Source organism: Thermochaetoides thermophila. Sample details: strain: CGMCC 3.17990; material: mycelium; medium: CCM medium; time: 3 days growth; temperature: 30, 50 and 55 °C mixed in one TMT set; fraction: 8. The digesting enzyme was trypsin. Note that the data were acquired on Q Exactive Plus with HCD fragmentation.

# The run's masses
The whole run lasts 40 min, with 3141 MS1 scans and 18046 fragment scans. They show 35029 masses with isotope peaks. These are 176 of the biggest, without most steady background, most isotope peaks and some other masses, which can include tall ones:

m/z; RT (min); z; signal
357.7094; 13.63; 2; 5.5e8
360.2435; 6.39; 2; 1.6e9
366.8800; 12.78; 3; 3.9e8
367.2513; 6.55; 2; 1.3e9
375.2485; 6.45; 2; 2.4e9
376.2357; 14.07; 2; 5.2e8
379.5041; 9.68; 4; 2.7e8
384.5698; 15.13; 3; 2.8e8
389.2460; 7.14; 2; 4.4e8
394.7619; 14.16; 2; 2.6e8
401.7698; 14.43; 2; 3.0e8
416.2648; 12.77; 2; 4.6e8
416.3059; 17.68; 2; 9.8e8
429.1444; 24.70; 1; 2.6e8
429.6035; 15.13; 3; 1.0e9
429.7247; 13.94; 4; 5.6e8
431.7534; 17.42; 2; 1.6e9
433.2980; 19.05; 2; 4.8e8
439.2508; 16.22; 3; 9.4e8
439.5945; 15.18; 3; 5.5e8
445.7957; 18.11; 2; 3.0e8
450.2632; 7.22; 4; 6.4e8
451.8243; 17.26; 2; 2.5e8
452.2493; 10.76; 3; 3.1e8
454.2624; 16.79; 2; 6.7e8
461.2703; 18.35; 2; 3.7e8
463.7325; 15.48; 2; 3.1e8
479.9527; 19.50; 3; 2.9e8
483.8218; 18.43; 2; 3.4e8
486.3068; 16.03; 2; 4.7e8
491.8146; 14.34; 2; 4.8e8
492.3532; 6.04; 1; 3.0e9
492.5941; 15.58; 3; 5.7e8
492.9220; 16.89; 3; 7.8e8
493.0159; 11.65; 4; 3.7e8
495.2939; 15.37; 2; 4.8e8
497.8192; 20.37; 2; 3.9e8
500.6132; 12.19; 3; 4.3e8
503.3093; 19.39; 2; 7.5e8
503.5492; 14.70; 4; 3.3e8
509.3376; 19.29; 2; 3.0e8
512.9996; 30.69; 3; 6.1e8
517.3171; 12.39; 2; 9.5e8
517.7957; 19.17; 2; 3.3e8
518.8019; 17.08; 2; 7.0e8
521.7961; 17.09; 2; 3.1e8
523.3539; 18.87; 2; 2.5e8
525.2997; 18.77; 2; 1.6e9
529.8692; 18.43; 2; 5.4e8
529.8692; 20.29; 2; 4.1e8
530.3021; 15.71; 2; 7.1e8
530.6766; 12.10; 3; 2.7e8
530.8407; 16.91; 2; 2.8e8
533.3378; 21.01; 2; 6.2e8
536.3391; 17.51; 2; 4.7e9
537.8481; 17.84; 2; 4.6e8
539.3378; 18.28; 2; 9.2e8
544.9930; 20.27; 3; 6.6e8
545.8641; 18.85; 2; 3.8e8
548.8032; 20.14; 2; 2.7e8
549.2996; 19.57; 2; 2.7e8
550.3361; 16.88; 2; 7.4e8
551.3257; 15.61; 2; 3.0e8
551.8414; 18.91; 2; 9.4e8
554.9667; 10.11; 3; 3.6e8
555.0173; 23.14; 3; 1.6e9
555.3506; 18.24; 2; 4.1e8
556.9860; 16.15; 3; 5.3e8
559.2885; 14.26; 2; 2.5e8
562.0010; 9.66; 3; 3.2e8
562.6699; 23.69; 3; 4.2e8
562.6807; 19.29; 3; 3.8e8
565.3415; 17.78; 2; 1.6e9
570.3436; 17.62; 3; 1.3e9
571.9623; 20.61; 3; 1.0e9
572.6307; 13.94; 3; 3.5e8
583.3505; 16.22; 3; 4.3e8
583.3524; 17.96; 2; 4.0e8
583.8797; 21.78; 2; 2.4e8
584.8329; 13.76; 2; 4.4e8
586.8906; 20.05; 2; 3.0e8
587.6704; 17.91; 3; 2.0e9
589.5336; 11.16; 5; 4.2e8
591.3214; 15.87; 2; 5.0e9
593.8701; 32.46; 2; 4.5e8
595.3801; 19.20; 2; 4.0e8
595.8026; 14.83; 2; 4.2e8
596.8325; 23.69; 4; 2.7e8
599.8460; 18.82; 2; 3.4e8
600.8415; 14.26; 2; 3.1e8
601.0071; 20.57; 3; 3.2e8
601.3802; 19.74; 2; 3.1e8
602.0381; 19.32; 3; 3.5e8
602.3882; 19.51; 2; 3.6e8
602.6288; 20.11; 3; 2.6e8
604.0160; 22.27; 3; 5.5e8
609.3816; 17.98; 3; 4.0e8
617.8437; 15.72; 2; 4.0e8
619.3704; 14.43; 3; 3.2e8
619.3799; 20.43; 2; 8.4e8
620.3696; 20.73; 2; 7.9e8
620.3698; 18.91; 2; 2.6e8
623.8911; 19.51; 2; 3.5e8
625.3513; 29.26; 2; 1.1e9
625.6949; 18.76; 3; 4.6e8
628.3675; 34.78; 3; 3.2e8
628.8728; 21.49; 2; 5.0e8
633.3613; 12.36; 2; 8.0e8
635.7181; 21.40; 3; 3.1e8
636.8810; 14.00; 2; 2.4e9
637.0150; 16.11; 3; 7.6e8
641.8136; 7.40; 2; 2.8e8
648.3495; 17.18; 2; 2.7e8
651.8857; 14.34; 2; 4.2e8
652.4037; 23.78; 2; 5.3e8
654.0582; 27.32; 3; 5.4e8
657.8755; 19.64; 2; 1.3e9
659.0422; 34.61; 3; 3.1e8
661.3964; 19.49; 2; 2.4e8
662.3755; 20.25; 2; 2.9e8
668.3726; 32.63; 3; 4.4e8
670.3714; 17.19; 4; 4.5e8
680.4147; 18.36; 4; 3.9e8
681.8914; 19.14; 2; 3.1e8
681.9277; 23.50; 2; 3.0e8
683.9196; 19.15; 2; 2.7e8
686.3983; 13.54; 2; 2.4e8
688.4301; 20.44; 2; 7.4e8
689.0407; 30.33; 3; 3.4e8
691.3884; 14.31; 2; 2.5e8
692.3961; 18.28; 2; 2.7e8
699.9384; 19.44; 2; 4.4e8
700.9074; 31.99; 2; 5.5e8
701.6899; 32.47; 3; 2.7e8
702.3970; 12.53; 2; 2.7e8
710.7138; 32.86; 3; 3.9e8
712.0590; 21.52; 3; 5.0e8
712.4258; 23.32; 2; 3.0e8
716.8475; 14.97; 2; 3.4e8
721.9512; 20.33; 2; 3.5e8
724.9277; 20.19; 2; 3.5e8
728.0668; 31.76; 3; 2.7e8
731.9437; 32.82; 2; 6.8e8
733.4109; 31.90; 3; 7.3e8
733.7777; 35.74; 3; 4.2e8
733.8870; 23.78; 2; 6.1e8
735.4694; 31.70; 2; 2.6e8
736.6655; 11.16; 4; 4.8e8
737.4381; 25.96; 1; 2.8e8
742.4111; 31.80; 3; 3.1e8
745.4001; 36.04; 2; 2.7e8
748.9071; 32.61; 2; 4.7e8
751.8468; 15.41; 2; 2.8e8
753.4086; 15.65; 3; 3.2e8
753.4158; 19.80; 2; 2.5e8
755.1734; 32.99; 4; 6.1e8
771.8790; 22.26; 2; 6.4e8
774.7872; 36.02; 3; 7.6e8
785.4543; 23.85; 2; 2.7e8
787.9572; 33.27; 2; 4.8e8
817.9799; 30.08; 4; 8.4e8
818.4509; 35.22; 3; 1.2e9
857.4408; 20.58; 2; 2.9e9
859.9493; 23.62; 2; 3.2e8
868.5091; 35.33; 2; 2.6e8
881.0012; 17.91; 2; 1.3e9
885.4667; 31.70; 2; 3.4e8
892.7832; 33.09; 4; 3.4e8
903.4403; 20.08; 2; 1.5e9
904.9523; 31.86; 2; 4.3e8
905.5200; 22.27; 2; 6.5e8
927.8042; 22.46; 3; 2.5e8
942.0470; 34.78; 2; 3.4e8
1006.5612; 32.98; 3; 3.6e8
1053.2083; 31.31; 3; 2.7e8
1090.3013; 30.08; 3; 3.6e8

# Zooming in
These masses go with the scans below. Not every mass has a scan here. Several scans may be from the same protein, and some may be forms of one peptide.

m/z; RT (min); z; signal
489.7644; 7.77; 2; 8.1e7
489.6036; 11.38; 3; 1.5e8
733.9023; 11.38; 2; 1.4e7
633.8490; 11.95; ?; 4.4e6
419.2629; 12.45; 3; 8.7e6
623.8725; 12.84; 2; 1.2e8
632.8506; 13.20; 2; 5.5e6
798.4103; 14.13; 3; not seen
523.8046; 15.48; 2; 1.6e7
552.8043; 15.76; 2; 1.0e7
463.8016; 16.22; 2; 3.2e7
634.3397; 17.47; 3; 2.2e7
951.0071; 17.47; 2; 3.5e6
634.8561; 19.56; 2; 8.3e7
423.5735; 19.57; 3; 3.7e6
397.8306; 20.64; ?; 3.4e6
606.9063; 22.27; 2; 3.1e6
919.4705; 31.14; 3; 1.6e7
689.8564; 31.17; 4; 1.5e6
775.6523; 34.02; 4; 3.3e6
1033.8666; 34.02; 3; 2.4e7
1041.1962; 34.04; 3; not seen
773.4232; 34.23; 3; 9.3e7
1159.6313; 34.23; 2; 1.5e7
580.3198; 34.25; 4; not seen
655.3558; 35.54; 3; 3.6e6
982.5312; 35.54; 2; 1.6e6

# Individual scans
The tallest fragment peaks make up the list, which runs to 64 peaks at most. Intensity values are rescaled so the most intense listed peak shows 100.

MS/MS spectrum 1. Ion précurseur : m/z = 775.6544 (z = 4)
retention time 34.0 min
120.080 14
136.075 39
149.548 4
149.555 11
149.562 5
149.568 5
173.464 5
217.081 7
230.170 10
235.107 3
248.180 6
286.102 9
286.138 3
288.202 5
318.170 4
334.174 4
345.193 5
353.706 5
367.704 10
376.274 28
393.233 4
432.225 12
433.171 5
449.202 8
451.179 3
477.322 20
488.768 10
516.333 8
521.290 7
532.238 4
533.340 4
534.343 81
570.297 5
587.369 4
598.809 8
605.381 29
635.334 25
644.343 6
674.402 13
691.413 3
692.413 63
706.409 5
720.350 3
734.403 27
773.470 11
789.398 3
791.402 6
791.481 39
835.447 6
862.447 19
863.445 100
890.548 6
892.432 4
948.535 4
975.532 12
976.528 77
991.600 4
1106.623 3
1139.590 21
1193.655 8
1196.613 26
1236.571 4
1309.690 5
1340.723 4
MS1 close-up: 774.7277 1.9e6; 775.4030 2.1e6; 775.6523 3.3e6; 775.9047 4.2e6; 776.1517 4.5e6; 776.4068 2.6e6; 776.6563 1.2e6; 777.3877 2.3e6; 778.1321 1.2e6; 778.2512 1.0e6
Identified fragments:
- 376.274: y_1
- 477.322: y_2
- 534.343: y_3
- 605.381: y_4
- 692.413: y_5
- 791.481: y_6
- 890.548: y_7
- 991.600: y_8
- 1106.623: y_9
- 1193.655: y_10
- 1340.723: y_11
- 393.233: b_1
- 521.290: b_2
- 635.334: b_3
- 734.403: b_4
- 863.445: b_5
- 976.528: b_6
- 1139.590: b_7
- 1196.613: b_8
- 1309.690: b_9
- 516.333: y_3-H2O
- 587.369: y_4-H2O
- 674.402: y_5-H2O
- 773.470: y_6-H2O
- 706.409: a_4
- 835.447: a_5
- 948.535: a_6
- 217.081: int DT
- 235.107: int SF
- 286.138: int GLD
- 334.174: int LYG
- 449.202: int YGLD
- 451.179: int DTSF
- 120.080: Imm-F
- 136.075: Imm-Y
- 230.170: intact tag
Peptide matches: {"[TMT6plex]-YQNVELYGLDTSFFSDTVVSAGTK[TMT6plex]": "99%"}

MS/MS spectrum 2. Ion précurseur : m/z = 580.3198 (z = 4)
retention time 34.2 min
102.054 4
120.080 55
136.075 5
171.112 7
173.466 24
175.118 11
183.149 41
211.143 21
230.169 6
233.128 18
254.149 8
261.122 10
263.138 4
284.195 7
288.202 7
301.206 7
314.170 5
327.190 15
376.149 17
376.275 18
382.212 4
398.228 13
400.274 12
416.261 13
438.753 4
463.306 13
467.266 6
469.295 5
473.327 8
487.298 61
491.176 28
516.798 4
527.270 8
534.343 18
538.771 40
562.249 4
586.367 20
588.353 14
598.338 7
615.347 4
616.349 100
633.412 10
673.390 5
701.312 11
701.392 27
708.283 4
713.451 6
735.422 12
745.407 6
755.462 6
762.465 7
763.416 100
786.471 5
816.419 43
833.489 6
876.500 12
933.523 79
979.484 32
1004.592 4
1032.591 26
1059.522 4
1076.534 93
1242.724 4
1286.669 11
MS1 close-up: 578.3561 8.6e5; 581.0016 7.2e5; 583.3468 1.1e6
Identified fragments:
- 175.118: y_1
- 288.202: y_2
- 416.261: y_3
- 586.367: y_5
- 701.392: y_6
- 816.419: y_7
- 979.484: y_8
- 1076.534: y_9
- 538.771: y_9++
- 1286.669: y_11
- 301.206: b_1
- 400.274: b_2
- 616.349: b_4
- 763.416: b_5
- 876.500: b_6
- 933.523: b_7
- 1032.591: b_8
- 1242.724: b_10
- 469.295: b_3-H2O
- 598.338: b_4-H2O
- 745.407: b_5-H2O
- 588.353: a_4
- 735.422: a_5
- 1004.592: a_8
- 171.112: int LG
- 183.149: int PL-CO
- 211.143: int PL
- 233.128: int PY-CO
- 254.149: int GVP
- 261.122: int PY
- 376.149: int PYD
- 491.176: int PYDD
- 701.312: int PLPYDD
- 102.054: Imm-E
- 120.080: Imm-F
- 136.075: Imm-Y
- 230.169: intact tag
Peptide matches: {"[TMT6plex]-AVSEFLGVPLPYDDVAQLR": "99%"}

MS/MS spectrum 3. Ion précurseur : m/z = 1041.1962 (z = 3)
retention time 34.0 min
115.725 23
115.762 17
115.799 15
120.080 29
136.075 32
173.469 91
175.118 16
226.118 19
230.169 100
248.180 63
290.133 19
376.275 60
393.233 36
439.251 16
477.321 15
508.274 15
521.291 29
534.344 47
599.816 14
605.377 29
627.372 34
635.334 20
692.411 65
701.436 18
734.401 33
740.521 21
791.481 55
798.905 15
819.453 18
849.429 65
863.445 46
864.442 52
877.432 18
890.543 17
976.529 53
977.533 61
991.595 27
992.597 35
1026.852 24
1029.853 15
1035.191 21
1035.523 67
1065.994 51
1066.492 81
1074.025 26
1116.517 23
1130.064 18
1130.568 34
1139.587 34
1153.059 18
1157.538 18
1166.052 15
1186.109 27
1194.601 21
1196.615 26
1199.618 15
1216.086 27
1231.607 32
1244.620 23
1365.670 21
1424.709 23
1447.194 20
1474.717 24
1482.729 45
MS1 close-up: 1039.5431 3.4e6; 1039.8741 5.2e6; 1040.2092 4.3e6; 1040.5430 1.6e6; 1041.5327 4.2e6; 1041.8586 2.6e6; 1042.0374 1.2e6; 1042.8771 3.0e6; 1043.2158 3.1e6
Identified fragments: none made
Peptide matches: unidentified

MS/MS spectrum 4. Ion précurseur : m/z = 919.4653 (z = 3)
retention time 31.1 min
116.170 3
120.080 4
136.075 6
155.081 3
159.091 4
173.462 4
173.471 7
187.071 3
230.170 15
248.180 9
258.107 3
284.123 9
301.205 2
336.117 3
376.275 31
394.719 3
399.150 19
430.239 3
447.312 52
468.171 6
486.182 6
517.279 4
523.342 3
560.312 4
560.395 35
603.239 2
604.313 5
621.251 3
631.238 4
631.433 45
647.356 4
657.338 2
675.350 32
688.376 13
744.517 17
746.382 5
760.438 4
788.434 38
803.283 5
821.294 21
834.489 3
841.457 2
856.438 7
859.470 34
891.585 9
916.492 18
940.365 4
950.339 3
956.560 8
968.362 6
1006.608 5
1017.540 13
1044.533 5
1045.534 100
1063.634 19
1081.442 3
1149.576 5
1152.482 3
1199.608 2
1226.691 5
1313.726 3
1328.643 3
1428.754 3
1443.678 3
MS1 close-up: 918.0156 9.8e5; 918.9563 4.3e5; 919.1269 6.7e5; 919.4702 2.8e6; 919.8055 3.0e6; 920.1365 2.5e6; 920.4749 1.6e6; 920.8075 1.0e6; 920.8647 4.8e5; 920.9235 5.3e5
Identified fragments:
- 376.275: y_1
- 447.312: y_2
- 560.395: y_3
- 631.433: y_4
- 744.517: y_5
- 891.585: y_6
- 1006.608: y_7
- 1063.634: y_8
- 1226.691: y_9
- 1313.726: y_10
- 1428.754: y_11
- 856.438: y_14++
- 301.205: b_1
- 517.279: b_3
- 604.313: b_4
- 675.350: b_5
- 788.434: b_6
- 859.470: b_7
- 916.492: b_8
- 1045.534: b_9
- 1199.608: b_11
- 1328.643: b_12
- 1443.678: b_13
- 657.338: b_5-H2O
- 841.457: b_7-H2O
- 647.356: a_5
- 760.438: a_6
- 1017.540: a_9
- 155.081: int PG
- 187.071: int GE
- 258.107: int AGE
- 284.123: int GEP
- 336.117: int YGD
- 399.150: int PGED
- 486.182: int PGEDS
- 120.080: Imm-F
- 136.075: Imm-Y
- 230.170: intact tag
Peptide matches: {"[TMT6plex]-ASESAIAGEPGEDSYGDFLAIAK[TMT6plex]": "90%"}

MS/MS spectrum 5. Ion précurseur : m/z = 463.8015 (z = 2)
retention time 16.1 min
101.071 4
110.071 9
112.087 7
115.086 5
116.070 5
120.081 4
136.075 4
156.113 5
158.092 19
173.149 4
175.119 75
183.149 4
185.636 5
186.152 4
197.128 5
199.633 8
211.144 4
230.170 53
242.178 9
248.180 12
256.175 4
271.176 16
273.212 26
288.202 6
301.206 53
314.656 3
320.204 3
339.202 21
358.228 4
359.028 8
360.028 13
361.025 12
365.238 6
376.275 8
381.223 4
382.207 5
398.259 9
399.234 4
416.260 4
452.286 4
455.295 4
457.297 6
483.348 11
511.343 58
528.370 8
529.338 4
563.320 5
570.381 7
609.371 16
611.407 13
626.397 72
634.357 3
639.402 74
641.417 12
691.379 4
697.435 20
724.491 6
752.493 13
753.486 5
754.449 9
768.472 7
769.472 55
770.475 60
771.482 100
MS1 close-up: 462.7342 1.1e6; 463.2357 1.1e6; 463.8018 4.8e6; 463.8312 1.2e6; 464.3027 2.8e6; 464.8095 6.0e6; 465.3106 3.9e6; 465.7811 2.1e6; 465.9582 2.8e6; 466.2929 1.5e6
Identified fragments:
- 175.119: y_1
- 626.397: y_6
- 301.206: b_1
- 358.228: b_2
- 457.297: b_3
- 752.493: b_6
- 158.092: y_1-NH3
- 609.371: y_6-NH3
- 273.212: a_1
- 724.491: a_6
- 112.087: Imm-R-NH3
- 230.170: intact tag
Peptide matches: {"[TMT6plex]-AGVVVPR": "65%", "something unlisted": "35%"}

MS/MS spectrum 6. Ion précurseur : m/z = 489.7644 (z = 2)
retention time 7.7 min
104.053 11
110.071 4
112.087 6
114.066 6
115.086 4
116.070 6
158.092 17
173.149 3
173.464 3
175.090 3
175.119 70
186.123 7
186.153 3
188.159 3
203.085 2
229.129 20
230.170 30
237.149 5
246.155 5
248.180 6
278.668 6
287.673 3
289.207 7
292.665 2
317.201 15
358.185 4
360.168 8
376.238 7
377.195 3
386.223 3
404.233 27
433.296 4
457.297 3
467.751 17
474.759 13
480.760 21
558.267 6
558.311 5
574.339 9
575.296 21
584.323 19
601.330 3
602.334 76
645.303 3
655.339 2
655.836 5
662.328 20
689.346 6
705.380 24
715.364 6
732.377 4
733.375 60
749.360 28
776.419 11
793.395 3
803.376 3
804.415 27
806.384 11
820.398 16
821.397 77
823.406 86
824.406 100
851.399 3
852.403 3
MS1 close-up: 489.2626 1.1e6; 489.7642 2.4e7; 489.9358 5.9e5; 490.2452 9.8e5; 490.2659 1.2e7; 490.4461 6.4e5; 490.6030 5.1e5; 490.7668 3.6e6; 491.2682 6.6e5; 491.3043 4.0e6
Identified fragments:
- 175.119: y_1
- 246.155: y_2
- 377.195: y_3
- 575.296: y_5
- 662.328: y_6
- 317.201: b_1
- 404.233: b_2
- 602.334: b_4
- 733.375: b_5
- 804.415: b_6
- 158.092: y_1-NH3
- 229.129: y_2-NH3
- 360.168: y_3-NH3
- 558.267: y_5-NH3
- 645.303: y_6-NH3
- 386.223: b_2-H2O
- 584.323: b_4-H2O
- 715.364: b_5-H2O
- 289.207: a_1
- 376.238: a_2
- 574.339: a_4
- 705.380: a_5
- 776.419: a_6
- 480.760: prec-H2O++
- 175.090: int MA-CO
- 203.085: int MA
- 104.053: Imm-M
- 112.087: Imm-R-NH3
- 230.170: intact tag
Peptide matches: {"[TMT6plex]-SSPTMAR": "99%"}

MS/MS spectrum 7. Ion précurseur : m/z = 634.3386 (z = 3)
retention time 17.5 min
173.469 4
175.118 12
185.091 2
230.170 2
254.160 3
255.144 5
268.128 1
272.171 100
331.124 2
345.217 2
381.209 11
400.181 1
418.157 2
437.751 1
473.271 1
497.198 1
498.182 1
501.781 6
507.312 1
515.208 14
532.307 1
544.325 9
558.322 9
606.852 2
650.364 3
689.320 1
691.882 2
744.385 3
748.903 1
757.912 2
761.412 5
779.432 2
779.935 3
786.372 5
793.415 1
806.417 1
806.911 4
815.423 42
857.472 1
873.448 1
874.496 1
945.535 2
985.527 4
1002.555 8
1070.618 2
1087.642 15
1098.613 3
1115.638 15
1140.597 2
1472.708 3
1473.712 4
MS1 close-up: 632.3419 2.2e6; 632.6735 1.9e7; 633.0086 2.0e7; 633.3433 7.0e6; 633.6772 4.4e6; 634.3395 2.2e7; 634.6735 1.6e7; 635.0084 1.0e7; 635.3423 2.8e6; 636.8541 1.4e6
Identified fragments:
- 175.118: y_1
- 272.171: y_2
- 689.320: y_6
- 786.372: y_7
- 1140.597: y_11
- 761.412: b_4
- 381.209: b_4++
- 874.496: b_5
- 437.751: b_5++
- 945.535: b_6
- 473.271: b_6++
- 1002.555: b_7
- 501.781: b_7++
- 1115.638: b_8
- 558.322: b_8++
- 606.852: b_9++
- 650.364: b_10++
- 757.912: b_12++
- 815.423: b_13++
- 254.160: y_2-H2O
- 255.144: y_2-NH3
- 532.307: b_2-NH3
- 744.385: b_4-NH3
- 857.472: b_5-NH3
- 985.527: b_7-NH3
- 1098.613: b_8-NH3
- 691.882: b_11-H2O++
- 748.903: b_12-H2O++
- 806.417: b_13-H2O++
- 806.911: b_13-NH3++
- 1087.642: a_8
- 185.091: int PS
- 331.124: int TND
- 400.181: int PSTN
- 418.157: int STND
- 515.208: int PSTND
- 230.170: intact tag
Peptide matches: {"[TMT6plex]-YRPDLAGLPSTNDPR": "99%"}

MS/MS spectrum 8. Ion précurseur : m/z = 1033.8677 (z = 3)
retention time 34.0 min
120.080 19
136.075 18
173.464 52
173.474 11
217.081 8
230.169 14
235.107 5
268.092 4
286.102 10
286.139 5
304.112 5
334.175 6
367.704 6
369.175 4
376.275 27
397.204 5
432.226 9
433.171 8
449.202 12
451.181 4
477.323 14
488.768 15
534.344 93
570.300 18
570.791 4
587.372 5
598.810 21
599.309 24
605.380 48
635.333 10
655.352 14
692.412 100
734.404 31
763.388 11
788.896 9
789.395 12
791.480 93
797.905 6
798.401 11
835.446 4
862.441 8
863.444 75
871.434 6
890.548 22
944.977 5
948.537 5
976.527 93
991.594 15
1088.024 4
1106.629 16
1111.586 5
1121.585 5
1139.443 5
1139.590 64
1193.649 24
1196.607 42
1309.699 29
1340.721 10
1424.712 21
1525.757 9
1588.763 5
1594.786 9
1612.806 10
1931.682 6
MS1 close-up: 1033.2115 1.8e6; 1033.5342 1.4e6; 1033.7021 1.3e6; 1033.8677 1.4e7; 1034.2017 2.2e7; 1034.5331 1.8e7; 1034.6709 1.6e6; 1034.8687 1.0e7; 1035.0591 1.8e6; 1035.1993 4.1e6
The same neutral mass as scan 1, in a different charge state and at about the same time. The peaks in common include that scan's y_4, y_5, y_6, y_7, y_8, y_9, y_10 and y_11.
Identified fragments:
- 376.275: y_1
- 477.323: y_2
- 534.344: y_3
- 605.380: y_4
- 692.412: y_5
- 791.480: y_6
- 890.548: y_7
- 991.594: y_8
- 1106.629: y_9
- 1193.649: y_10
- 1340.721: y_11
- 635.333: b_3
- 734.404: b_4
- 863.444: b_5
- 976.527: b_6
- 1139.590: b_7
- 1196.607: b_8
- 1309.699: b_9
- 1424.712: b_10
- 1525.757: b_11
- 1612.806: b_12
- 587.372: y_4-H2O
- 1121.585: b_7-H2O
- 1594.786: b_12-H2O
- 835.446: a_5
- 948.537: a_6
- 217.081: int DT
- 235.107: int SF
- 286.102: int DTS-H2O
- 286.139: int GLD
- 304.112: int DTS
- 334.175: int LYG
- 449.202: int YGLD
- 451.181: int DTSF
- 120.080: Imm-F
- 136.075: Imm-Y
- 230.169: intact tag
Peptide matches: {"[TMT6plex]-YQNVELYGLDTSFFSDTVVSAGTK[TMT6plex]": "99%"}

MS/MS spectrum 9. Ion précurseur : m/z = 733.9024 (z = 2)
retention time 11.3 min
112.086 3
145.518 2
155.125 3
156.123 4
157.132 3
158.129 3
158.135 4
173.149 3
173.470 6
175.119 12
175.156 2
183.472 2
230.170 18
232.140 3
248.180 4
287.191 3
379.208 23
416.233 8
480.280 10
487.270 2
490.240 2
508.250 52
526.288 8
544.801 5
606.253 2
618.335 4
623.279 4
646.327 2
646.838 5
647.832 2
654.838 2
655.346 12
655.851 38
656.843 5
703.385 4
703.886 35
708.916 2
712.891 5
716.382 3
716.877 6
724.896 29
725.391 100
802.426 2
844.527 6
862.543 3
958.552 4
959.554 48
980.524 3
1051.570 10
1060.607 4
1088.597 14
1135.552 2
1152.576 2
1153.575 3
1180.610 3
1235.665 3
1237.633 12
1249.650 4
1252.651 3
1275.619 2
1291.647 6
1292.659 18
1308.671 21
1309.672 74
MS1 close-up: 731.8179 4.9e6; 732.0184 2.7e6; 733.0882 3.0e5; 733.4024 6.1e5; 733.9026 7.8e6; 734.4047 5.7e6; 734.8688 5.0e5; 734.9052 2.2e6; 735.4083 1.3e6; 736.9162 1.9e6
Identified fragments:
- 175.119: y_1
- 232.140: y_2
- 379.208: y_3
- 508.250: y_4
- 623.279: y_5
- 980.524: y_6
- 1051.570: y_7
- 526.288: y_7++
- 1180.610: y_8
- 287.191: b_1
- 416.233: b_2
- 487.270: b_3
- 844.527: b_4
- 959.554: b_5
- 480.280: b_5++
- 1088.597: b_6
- 544.801: b_6++
- 1235.665: b_7
- 618.335: b_7++
- 490.240: y_4-H2O
- 606.253: y_5-NH3
- 1060.607: a_6
- 724.896: prec-H2O++
- 725.391: prec-NH3++
- 112.086: Imm-R-NH3
- 230.170: intact tag
Peptide matches: {"[TMT6plex]-GEAK[TMT6plex]DEFGR": "99%"}

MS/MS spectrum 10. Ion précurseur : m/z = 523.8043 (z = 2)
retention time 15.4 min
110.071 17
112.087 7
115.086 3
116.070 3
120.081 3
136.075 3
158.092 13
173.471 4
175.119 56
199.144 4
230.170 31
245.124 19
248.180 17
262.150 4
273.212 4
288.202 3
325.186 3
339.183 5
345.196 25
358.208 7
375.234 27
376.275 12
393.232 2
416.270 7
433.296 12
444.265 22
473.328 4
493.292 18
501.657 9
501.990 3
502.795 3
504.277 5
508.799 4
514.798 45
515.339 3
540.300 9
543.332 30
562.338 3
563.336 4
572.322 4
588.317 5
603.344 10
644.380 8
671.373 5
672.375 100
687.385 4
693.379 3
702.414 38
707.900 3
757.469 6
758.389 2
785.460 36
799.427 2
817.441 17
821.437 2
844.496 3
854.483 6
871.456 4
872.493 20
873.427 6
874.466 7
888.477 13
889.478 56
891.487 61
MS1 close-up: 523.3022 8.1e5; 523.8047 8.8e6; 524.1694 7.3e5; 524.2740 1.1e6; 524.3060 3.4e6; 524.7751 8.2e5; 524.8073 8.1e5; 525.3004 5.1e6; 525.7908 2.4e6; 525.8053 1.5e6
Identified fragments:
- 175.119: y_1
- 262.150: y_2
- 375.234: y_3
- 504.277: y_4
- 603.344: y_5
- 702.414: y_6
- 345.196: b_1
- 444.265: b_2
- 543.332: b_3
- 672.375: b_4
- 785.460: b_5
- 872.493: b_6
- 158.092: y_1-NH3
- 245.124: y_2-NH3
- 358.208: y_3-NH3
- 854.483: b_6-H2O
- 416.270: a_2
- 515.339: a_3
- 644.380: a_4
- 757.469: a_5
- 844.496: a_6
- 514.798: prec-H2O++
- 199.144: int VV
- 112.087: Imm-R-NH3
- 230.170: intact tag
Peptide matches: {"[TMT6plex]-DVVELSR": "99%"}

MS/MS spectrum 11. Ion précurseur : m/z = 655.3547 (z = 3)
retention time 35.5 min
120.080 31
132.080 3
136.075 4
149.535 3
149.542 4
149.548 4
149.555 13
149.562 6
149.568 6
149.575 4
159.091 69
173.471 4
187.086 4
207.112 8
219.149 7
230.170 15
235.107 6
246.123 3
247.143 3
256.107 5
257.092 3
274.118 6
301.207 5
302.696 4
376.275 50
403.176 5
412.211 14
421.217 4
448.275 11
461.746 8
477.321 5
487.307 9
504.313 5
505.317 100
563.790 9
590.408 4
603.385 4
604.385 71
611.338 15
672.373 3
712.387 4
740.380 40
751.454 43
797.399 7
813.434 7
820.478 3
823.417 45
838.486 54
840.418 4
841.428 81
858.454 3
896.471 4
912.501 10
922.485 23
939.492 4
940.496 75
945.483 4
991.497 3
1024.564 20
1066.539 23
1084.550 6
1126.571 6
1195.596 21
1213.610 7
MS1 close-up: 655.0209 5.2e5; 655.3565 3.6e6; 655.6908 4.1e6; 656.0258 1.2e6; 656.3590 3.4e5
Identified fragments:
- 376.275: y_1
- 505.317: y_2
- 604.385: y_3
- 302.696: y_3++
- 751.454: y_4
- 838.486: y_5
- 1024.564: y_6
- 301.207: b_1
- 448.275: b_2
- 611.338: b_3
- 740.380: b_4
- 841.428: b_5
- 940.496: b_6
- 1126.571: b_7
- 1213.610: b_8
- 487.307: y_2-H2O
- 820.478: y_5-H2O
- 823.417: b_5-H2O
- 922.485: b_6-H2O
- 1195.596: b_8-H2O
- 712.387: a_4
- 813.434: a_5
- 912.501: a_6
- 207.112: int SF-CO
- 219.149: int FV-CO
- 235.107: int SF
- 246.123: int WS-CO
- 247.143: int FV
- 256.107: int WS-H2O
- 274.118: int WS
- 120.080: Imm-F
- 136.075: Imm-Y
- 159.091: Imm-W
- 230.170: intact tag
Peptide matches: {"[TMT6plex]-AFYETVWSFVEK[TMT6plex]": "99%"}

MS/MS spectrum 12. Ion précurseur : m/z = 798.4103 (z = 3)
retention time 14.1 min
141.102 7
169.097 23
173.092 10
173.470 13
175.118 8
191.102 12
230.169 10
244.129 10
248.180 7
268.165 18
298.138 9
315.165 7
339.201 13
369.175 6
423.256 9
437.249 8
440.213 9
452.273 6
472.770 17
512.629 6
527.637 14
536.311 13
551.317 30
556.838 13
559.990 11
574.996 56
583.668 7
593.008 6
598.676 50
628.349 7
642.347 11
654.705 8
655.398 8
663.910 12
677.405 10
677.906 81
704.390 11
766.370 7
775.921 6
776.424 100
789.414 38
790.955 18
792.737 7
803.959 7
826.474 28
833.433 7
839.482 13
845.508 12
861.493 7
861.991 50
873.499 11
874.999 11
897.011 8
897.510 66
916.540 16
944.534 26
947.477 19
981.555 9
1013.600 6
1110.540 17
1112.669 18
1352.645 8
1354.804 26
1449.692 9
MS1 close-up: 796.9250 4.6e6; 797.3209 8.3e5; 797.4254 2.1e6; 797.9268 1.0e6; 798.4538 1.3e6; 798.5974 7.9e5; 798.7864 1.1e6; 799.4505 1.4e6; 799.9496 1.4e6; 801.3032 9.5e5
Identified fragments:
- 175.118: y_1
- 704.390: y_6
- 833.433: y_7
- 947.477: y_8
- 1110.540: y_9
- 1352.645: y_11
- 1449.692: y_12
- 873.499: b_6
- 437.249: b_6++
- 944.534: b_7
- 472.770: b_7++
- 642.347: b_10++
- 916.540: a_7
- 792.737: prec-NH3+++
- 230.169: intact tag
Peptide matches: {"[TMT6plex]-RETTGVAPNQYNESETLVR": "90%"}

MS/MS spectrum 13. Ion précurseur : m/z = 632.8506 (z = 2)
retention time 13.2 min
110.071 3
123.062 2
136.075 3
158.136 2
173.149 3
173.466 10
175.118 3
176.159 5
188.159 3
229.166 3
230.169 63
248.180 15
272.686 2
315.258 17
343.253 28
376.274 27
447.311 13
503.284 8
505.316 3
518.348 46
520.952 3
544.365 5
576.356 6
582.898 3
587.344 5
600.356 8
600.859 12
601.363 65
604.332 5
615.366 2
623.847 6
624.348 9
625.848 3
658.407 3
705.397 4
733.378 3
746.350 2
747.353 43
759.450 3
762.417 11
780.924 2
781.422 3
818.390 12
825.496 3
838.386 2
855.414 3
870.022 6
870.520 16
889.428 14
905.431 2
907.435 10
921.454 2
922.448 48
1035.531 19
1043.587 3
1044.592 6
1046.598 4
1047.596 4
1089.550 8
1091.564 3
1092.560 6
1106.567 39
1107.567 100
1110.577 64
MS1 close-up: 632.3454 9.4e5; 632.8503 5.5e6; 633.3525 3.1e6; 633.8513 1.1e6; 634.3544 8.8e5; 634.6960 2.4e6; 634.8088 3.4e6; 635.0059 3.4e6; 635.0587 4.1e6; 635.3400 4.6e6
Identified fragments:
- 376.274: y_1
- 447.311: y_2
- 518.348: y_3
- 762.417: y_5
- 922.448: y_6
- 343.253: b_1
- 503.284: b_2
- 747.353: b_4
- 818.390: b_5
- 889.428: b_6
- 615.366: y_4-H2O
- 315.258: a_1
- 604.332: a_3
- 623.847: prec-H2O++
- 230.169: intact tag
Peptide matches: {"[TMT6plex]-IC[Carbamidomethyl]EDAAK[TMT6plex]": "98%"}

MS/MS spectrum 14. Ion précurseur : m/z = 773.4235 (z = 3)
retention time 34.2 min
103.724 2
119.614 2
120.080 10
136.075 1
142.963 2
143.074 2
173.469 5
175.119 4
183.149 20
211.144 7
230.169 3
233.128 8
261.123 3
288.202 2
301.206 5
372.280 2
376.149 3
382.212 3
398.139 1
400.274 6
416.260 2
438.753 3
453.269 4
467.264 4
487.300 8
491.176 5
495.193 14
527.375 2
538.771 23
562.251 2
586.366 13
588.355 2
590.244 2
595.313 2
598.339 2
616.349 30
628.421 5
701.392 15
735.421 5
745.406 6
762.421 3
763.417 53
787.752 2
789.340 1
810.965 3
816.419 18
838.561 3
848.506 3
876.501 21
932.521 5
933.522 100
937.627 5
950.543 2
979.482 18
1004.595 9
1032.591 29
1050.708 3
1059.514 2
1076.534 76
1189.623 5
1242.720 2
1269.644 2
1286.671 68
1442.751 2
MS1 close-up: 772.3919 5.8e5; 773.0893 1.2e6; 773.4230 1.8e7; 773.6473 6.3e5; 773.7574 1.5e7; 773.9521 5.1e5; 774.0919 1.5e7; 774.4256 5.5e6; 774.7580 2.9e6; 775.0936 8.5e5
The same neutral mass as scan 2, in a different charge state and at about the same time. Recurring here: scan 2's y_3, y_5, y_6, y_7, y_8, y_9, y_9++ and y_11.
Identified fragments:
- 175.119: y_1
- 288.202: y_2
- 416.260: y_3
- 586.366: y_5
- 701.392: y_6
- 816.419: y_7
- 979.482: y_8
- 1076.534: y_9
- 538.771: y_9++
- 1189.623: y_10
- 595.313: y_10++
- 1286.671: y_11
- 1442.751: y_13
- 301.206: b_1
- 400.274: b_2
- 616.349: b_4
- 763.417: b_5
- 876.501: b_6
- 933.522: b_7
- 1032.591: b_8
- 1242.720: b_10
- 1059.514: y_9-NH3
- 1269.644: y_11-NH3
- 598.339: b_4-H2O
- 745.406: b_5-H2O
- 372.280: a_2
- 588.355: a_4
- 735.421: a_5
- 848.506: a_6
- 1004.595: a_8
- 183.149: int PL-CO
- 211.144: int PL
- 233.128: int PY-CO
- 261.123: int PY
- 376.149: int PYD
- 491.176: int PYDD
- 590.244: int PYDDV
- 120.080: Imm-F
- 136.075: Imm-Y
- 230.169: intact tag
Peptide matches: {"[TMT6plex]-AVSEFLGVPLPYDDVAQLR": "99%"}

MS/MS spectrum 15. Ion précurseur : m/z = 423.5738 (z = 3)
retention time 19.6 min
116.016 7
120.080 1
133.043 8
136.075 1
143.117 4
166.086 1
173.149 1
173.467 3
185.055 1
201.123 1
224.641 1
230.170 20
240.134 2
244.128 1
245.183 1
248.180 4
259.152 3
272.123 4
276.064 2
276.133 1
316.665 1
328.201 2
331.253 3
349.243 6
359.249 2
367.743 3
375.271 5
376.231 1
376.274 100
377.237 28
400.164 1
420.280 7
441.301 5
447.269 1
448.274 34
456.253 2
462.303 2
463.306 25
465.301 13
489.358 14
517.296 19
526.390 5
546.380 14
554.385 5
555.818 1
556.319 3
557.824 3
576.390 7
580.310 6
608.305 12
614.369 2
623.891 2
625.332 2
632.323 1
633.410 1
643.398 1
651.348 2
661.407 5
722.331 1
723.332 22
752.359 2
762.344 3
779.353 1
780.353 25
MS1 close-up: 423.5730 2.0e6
Identified fragments:
- 376.274: y_1
- 489.358: y_2
- 245.183: y_2++
- 546.380: y_3
- 661.407: y_4
- 377.237: b_1
- 448.274: b_2
- 608.305: b_3
- 723.332: b_4
- 780.353: b_5
- 359.249: y_1-NH3
- 643.398: y_4-H2O
- 762.344: b_5-H2O
- 349.243: a_1
- 420.280: a_2
- 580.310: a_3
- 752.359: a_5
- 276.064: int C[Carbamidomethyl]D
- 120.080: Imm-F
- 133.043: Imm-C(cam)
- 230.170: intact tag
Peptide matches: {"[TMT6plex]-FAC[Carbamidomethyl]DGLK[TMT6plex]": "99%"}

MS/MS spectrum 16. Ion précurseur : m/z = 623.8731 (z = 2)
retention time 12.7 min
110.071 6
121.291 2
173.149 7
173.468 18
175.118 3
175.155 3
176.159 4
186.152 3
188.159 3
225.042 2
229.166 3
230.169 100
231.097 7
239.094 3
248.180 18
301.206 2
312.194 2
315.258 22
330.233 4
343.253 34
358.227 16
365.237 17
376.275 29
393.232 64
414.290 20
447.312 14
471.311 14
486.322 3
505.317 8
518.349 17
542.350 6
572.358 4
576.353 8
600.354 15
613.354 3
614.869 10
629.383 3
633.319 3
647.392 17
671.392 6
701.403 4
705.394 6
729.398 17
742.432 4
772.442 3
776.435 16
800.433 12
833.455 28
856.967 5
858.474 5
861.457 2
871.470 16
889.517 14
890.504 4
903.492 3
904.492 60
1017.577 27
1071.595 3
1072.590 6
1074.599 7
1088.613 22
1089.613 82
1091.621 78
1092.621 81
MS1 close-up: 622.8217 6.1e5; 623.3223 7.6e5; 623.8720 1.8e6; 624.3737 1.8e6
Identified fragments:
- 376.275: y_1
- 447.312: y_2
- 518.349: y_3
- 647.392: y_4
- 776.435: y_5
- 833.455: y_6
- 904.492: y_7
- 343.253: b_1
- 414.290: b_2
- 471.311: b_3
- 600.354: b_4
- 729.398: b_5
- 800.433: b_6
- 871.470: b_7
- 629.383: y_4-H2O
- 315.258: a_1
- 572.358: a_4
- 701.403: a_5
- 772.442: a_6
- 614.869: prec-H2O++
- 230.169: intact tag
Peptide matches: {"[TMT6plex]-IAGEEAAK[TMT6plex]": "99%"}

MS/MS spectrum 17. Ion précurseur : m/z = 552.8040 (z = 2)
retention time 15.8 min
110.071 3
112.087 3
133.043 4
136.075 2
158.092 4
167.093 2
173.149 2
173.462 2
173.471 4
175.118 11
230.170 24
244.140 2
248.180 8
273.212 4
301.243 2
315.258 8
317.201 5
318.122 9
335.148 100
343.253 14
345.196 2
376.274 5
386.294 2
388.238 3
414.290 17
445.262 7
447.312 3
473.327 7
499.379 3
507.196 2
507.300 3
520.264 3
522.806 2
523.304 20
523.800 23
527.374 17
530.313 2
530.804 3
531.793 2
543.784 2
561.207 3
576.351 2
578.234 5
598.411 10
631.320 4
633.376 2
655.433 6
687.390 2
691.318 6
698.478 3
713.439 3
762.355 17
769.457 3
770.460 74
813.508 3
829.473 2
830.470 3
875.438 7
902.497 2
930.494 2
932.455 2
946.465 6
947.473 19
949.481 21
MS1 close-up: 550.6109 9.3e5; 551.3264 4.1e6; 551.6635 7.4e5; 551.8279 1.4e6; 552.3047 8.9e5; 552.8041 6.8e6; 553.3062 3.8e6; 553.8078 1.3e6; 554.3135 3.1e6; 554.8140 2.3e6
Identified fragments:
- 175.118: y_1
- 335.148: y_2
- 507.196: y_4
- 578.234: y_5
- 691.318: y_6
- 762.355: y_7
- 343.253: b_1
- 414.290: b_2
- 527.374: b_3
- 598.411: b_4
- 655.433: b_5
- 770.460: b_6
- 930.494: b_7
- 158.092: y_1-NH3
- 318.122: y_2-NH3
- 561.207: y_5-NH3
- 315.258: a_1
- 386.294: a_2
- 499.379: a_3
- 902.497: a_7
- 112.087: Imm-R-NH3
- 133.043: Imm-C(cam)
- 230.170: intact tag
Peptide matches: {"[TMT6plex]-LAIAGN[Deamidated]C[Carbamidomethyl]R": "99%"}

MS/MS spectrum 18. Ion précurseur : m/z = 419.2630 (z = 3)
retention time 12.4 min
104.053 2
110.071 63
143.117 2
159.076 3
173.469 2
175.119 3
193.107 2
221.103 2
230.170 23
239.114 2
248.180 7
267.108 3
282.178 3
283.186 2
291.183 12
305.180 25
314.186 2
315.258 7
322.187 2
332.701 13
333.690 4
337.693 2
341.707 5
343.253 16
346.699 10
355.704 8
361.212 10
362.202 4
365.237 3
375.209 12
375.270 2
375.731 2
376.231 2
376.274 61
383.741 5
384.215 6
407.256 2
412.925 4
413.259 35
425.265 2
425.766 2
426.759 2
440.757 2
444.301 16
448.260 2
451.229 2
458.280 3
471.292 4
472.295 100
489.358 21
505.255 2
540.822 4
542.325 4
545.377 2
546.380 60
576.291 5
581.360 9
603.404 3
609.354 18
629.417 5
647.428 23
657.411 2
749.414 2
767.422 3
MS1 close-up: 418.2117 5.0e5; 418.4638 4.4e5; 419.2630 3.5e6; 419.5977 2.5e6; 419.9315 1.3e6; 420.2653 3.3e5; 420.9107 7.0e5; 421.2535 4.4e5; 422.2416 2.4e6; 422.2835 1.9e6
Identified fragments:
- 376.274: y_1
- 489.358: y_2
- 546.380: y_3
- 647.428: y_4
- 343.253: b_1
- 472.295: b_2
- 609.354: b_3
- 305.180: b_3++
- 355.704: b_4++
- 767.422: b_5
- 384.215: b_5++
- 440.757: b_6++
- 629.417: y_4-H2O
- 383.741: y_5-H2O++
- 448.260: y_6-H2O++
- 346.699: b_4-H2O++
- 749.414: b_5-H2O
- 375.209: b_5-H2O++
- 315.258: a_1
- 444.301: a_2
- 581.360: a_3
- 413.259: prec-H2O+++
- 159.076: int TG
- 221.103: int HT-H2O
- 239.114: int HT
- 267.108: int EH
- 110.071: Imm-H
- 230.170: intact tag
Peptide matches: {"[TMT6plex]-LEHTGIK[TMT6plex]": "99%"}

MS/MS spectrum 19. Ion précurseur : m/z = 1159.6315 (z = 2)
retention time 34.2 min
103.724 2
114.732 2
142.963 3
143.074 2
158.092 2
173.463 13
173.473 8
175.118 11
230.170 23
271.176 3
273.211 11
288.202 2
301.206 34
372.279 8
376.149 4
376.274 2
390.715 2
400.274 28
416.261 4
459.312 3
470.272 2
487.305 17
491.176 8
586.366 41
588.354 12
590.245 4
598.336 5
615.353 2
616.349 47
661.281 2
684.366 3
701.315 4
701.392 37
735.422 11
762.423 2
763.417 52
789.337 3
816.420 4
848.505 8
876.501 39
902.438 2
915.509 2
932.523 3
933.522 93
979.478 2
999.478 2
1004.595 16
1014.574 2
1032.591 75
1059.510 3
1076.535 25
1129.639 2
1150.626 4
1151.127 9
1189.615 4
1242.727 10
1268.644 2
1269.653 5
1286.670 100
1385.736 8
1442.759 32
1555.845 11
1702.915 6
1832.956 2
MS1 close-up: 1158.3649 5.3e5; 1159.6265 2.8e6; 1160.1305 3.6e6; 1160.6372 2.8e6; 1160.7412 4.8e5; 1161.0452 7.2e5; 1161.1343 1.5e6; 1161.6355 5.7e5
The same neutral mass as scan 14, in a different charge state and at about the same time. Recurring here: scan 14's y_5, y_6, y_7, y_8, y_9, y_10, y_11 and y_13.
Identified fragments:
- 175.118: y_1
- 288.202: y_2
- 416.261: y_3
- 586.366: y_5
- 701.392: y_6
- 816.420: y_7
- 979.478: y_8
- 1076.535: y_9
- 1189.615: y_10
- 1286.670: y_11
- 1385.736: y_12
- 1442.759: y_13
- 1555.845: y_14
- 1702.915: y_15
- 301.206: b_1
- 400.274: b_2
- 487.305: b_3
- 616.349: b_4
- 763.417: b_5
- 876.501: b_6
- 933.522: b_7
- 1032.591: b_8
- 1129.639: b_9
- 1242.727: b_10
- 158.092: y_1-NH3
- 271.176: y_2-NH3
- 470.272: y_4-NH3
- 684.366: y_6-NH3
- 1059.510: y_9-NH3
- 1269.653: y_11-NH3
- 598.336: b_4-H2O
- 915.509: b_7-H2O
- 1014.574: b_8-H2O
- 273.211: a_1
- 372.279: a_2
- 459.312: a_3
- 588.354: a_4
- 735.422: a_5
- 848.505: a_6
- 1004.595: a_8
- 1150.626: prec-H2O++
- 1151.127: prec-NH3++
- 376.149: int PYD
- 491.176: int PYDD
- 590.245: int PYDDV
- 661.281: int PYDDVA
- 701.315: int PLPYDD
- 230.170: intact tag
Peptide matches: {"[TMT6plex]-AVSEFLGVPLPYDDVAQLR": "99%"}

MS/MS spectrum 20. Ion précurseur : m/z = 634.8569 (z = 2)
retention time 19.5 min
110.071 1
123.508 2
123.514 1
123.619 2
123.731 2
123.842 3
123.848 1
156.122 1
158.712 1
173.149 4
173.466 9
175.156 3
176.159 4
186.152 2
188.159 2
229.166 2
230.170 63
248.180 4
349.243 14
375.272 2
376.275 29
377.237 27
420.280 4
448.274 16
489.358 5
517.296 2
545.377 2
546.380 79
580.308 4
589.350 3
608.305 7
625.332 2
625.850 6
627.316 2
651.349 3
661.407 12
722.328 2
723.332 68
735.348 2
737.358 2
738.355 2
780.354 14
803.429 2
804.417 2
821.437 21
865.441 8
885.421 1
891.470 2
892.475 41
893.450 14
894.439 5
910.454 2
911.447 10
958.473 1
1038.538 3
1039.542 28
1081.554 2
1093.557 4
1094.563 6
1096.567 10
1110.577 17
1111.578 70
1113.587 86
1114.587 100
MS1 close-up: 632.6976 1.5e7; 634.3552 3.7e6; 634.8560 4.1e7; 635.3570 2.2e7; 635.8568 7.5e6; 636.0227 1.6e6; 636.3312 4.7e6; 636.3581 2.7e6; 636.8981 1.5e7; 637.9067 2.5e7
Same neutral mass as scan 15, in a different charge state and at about the same time. Shared peaks include scan 15's b_2, b_3, b_4, b_5, y_1, y_2, y_3 and y_4.
Identified fragments:
- 376.275: y_1
- 489.358: y_2
- 546.380: y_3
- 661.407: y_4
- 821.437: y_5
- 892.475: y_6
- 377.237: b_1
- 448.274: b_2
- 608.305: b_3
- 723.332: b_4
- 780.354: b_5
- 803.429: y_5-H2O
- 804.417: y_5-NH3
- 349.243: a_1
- 420.280: a_2
- 580.308: a_3
- 625.850: prec-H2O++
- 230.170: intact tag
Peptide matches: {"[TMT6plex]-FAC[Carbamidomethyl]DGLK[TMT6plex]": "99%"}

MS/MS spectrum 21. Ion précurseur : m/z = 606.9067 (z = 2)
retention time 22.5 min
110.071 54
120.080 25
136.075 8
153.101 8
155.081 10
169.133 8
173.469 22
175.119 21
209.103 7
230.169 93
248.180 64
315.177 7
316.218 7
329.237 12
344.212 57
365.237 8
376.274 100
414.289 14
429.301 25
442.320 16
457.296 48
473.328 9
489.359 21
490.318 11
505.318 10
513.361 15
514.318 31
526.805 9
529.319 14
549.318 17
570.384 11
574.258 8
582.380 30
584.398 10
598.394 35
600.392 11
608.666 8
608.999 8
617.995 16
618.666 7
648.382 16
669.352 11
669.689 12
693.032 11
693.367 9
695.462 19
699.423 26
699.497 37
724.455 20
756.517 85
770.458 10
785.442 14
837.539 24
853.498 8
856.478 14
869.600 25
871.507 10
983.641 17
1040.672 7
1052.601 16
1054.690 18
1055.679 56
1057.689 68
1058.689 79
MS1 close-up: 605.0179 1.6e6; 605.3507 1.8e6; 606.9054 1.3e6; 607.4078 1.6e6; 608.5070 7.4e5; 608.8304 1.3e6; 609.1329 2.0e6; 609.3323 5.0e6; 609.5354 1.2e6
Identified fragments:
- 376.274: y_1
- 489.359: y_2
- 699.497: y_4
- 756.517: y_5
- 869.600: y_6
- 344.212: b_1
- 457.296: b_2
- 514.318: b_3
- 724.455: b_5
- 837.539: b_6
- 316.218: a_1
- 429.301: a_2
- 598.394: prec-NH3++
- 230.169: intact tag
Peptide matches: {"[TMT6plex]-NIGPLIK[TMT6plex]": "95%"}

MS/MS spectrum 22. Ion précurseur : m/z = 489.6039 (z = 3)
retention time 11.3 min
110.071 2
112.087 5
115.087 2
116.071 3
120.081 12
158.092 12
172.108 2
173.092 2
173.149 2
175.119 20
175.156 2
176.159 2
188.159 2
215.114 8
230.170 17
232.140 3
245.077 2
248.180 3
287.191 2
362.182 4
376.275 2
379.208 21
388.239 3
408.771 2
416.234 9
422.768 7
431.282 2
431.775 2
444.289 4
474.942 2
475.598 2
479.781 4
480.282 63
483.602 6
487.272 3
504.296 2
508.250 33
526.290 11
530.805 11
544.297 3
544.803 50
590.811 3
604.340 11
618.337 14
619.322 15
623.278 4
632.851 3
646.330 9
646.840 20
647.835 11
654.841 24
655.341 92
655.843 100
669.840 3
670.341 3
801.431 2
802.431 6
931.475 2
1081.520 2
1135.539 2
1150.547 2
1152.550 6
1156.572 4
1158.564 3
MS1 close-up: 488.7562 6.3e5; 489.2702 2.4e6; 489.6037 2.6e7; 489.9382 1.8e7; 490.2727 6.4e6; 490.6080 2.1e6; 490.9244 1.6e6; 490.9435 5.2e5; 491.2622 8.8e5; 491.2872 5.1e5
Same neutral mass as scan 9, at another charge and at about the same time. Recurring here: that scan's b_6++, b_7++, y_1, y_2, y_3, y_4, y_5 and y_7++.
Identified fragments:
- 175.119: y_1
- 232.140: y_2
- 379.208: y_3
- 508.250: y_4
- 623.278: y_5
- 526.290: y_7++
- 590.811: y_8++
- 287.191: b_1
- 416.234: b_2
- 487.272: b_3
- 422.768: b_4++
- 480.282: b_5++
- 544.803: b_6++
- 618.337: b_7++
- 158.092: y_1-NH3
- 215.114: y_2-NH3
- 362.182: y_3-NH3
- 388.239: a_2
- 483.602: prec-H2O+++
- 245.077: int DE
- 112.087: Imm-R-NH3
- 120.081: Imm-F
- 230.170: intact tag
Peptide matches: {"[TMT6plex]-GEAK[TMT6plex]DEFGR": "99%"}

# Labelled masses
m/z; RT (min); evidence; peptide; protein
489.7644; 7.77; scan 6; [TMT6plex]-SSPTMAR; NADH-ubiquinone oxidoreductase 78 kDa subunit, mitochondrial (G0RYA1)
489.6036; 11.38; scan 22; [TMT6plex]-GEAK[TMT6plex]DEFGR; Fumarate reductase (G0SAV6)
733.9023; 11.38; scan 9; [TMT6plex]-GEAK[TMT6plex]DEFGR; Fumarate reductase (G0SAV6)
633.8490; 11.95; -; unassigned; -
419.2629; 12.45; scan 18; [TMT6plex]-LEHTGIK[TMT6plex]; Vacuolar protein sorting-associated protein 26-like protein (G0S0E6)
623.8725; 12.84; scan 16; [TMT6plex]-IAGEEAAK[TMT6plex]; Fumarate reductase (G0SAV6)
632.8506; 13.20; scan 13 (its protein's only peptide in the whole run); [TMT6plex]-IC[Carbamidomethyl]EDAAK[TMT6plex]; THUMP domain-containing protein (G0SB11) (rests on one peptide)
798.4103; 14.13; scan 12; [TMT6plex]-RETTGVAPNQYNESETLVR; Vacuolar protein sorting-associated protein 26-like protein (G0S0E6)
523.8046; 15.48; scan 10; [TMT6plex]-DVVELSR; Spermatogenesis-associated protein 20-like TRX domain-containing protein (G0S0R5)
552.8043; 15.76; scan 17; [TMT6plex]-LAIAGN[Deamidated]C[Carbamidomethyl]R; NADH-ubiquinone oxidoreductase 78 kDa subunit, mitochondrial (G0RYA1)
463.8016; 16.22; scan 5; [TMT6plex]-AGVVVPR (uncertain); NADH-ubiquinone oxidoreductase 78 kDa subunit, mitochondrial (G0RYA1), if the peptide is right
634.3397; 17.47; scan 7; [TMT6plex]-YRPDLAGLPSTNDPR; Fumarate reductase (G0SAV6)
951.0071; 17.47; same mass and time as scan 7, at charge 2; [TMT6plex]-YRPDLAGLPSTNDPR; Fumarate reductase (G0SAV6)
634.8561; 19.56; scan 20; [TMT6plex]-FAC[Carbamidomethyl]DGLK[TMT6plex]; NADH-ubiquinone oxidoreductase 78 kDa subunit, mitochondrial (G0RYA1)
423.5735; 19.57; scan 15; [TMT6plex]-FAC[Carbamidomethyl]DGLK[TMT6plex]; NADH-ubiquinone oxidoreductase 78 kDa subunit, mitochondrial (G0RYA1)
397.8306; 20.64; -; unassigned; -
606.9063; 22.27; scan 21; [TMT6plex]-NIGPLIK[TMT6plex]; NADH-ubiquinone oxidoreductase 78 kDa subunit, mitochondrial (G0RYA1)
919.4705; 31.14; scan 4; [TMT6plex]-ASESAIAGEPGEDSYGDFLAIAK[TMT6plex]; Spermatogenesis-associated protein 20-like TRX domain-containing protein (G0S0R5)
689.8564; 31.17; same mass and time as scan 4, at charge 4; [TMT6plex]-ASESAIAGEPGEDSYGDFLAIAK[TMT6plex]; Spermatogenesis-associated protein 20-like TRX domain-containing protein (G0S0R5)
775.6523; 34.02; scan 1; [TMT6plex]-YQNVELYGLDTSFFSDTVVSAGTK[TMT6plex]; Fumarate reductase (G0SAV6)
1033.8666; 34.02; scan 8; [TMT6plex]-YQNVELYGLDTSFFSDTVVSAGTK[TMT6plex]; Fumarate reductase (G0SAV6)
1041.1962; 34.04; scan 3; unassigned; -
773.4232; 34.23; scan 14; [TMT6plex]-AVSEFLGVPLPYDDVAQLR; NADH-ubiquinone oxidoreductase 78 kDa subunit, mitochondrial (G0RYA1)
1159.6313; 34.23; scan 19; [TMT6plex]-AVSEFLGVPLPYDDVAQLR; NADH-ubiquinone oxidoreductase 78 kDa subunit, mitochondrial (G0RYA1)
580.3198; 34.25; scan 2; [TMT6plex]-AVSEFLGVPLPYDDVAQLR; NADH-ubiquinone oxidoreductase 78 kDa subunit, mitochondrial (G0RYA1)
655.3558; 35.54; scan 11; [TMT6plex]-AFYETVWSFVEK[TMT6plex]; NADH-ubiquinone oxidoreductase 78 kDa subunit, mitochondrial (G0RYA1)
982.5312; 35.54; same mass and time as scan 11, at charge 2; [TMT6plex]-AFYETVWSFVEK[TMT6plex]; NADH-ubiquinone oxidoreductase 78 kDa subunit, mitochondrial (G0RYA1)

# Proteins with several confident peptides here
- Scans 1, 7, 8, 9, 16 and 22: 4 peptides of Fumarate reductase (CTHT_0047930, G0SAV6, Chaetomium thermophilum). These scans cover residues 101-124, 275-289, 430-438 and 528-535 of its 541 residues.
- Scans 2, 6, 11, 14, 15, 17, 19, 20 and 21: 6 peptides of NADH-ubiquinone oxidoreductase 78 kDa subunit, mitochondrial (CTHT_0005960, G0RYA1, Chaetomium thermophilum). These scans cover residues 79-86, 176-182, 304-310, 501-512, 635-653 and 712-718 of its 750 residues. Scan 5 may belong here too.
- Scans 4 and 10: 2 peptides of Spermatogenesis-associated protein 20-like TRX domain-containing protein (CTHT_0010970, G0S0R5, Chaetomium thermophilum). These scans cover residues 171-193 and 481-487 of its 785 residues.
- Scans 12 and 18: 2 peptides of Vacuolar protein sorting-associated protein 26-like protein (CTHT_0009750, G0S0E6, Chaetomium thermophilum). These scans cover residues 59-65 and 210-228 of its 316 residues.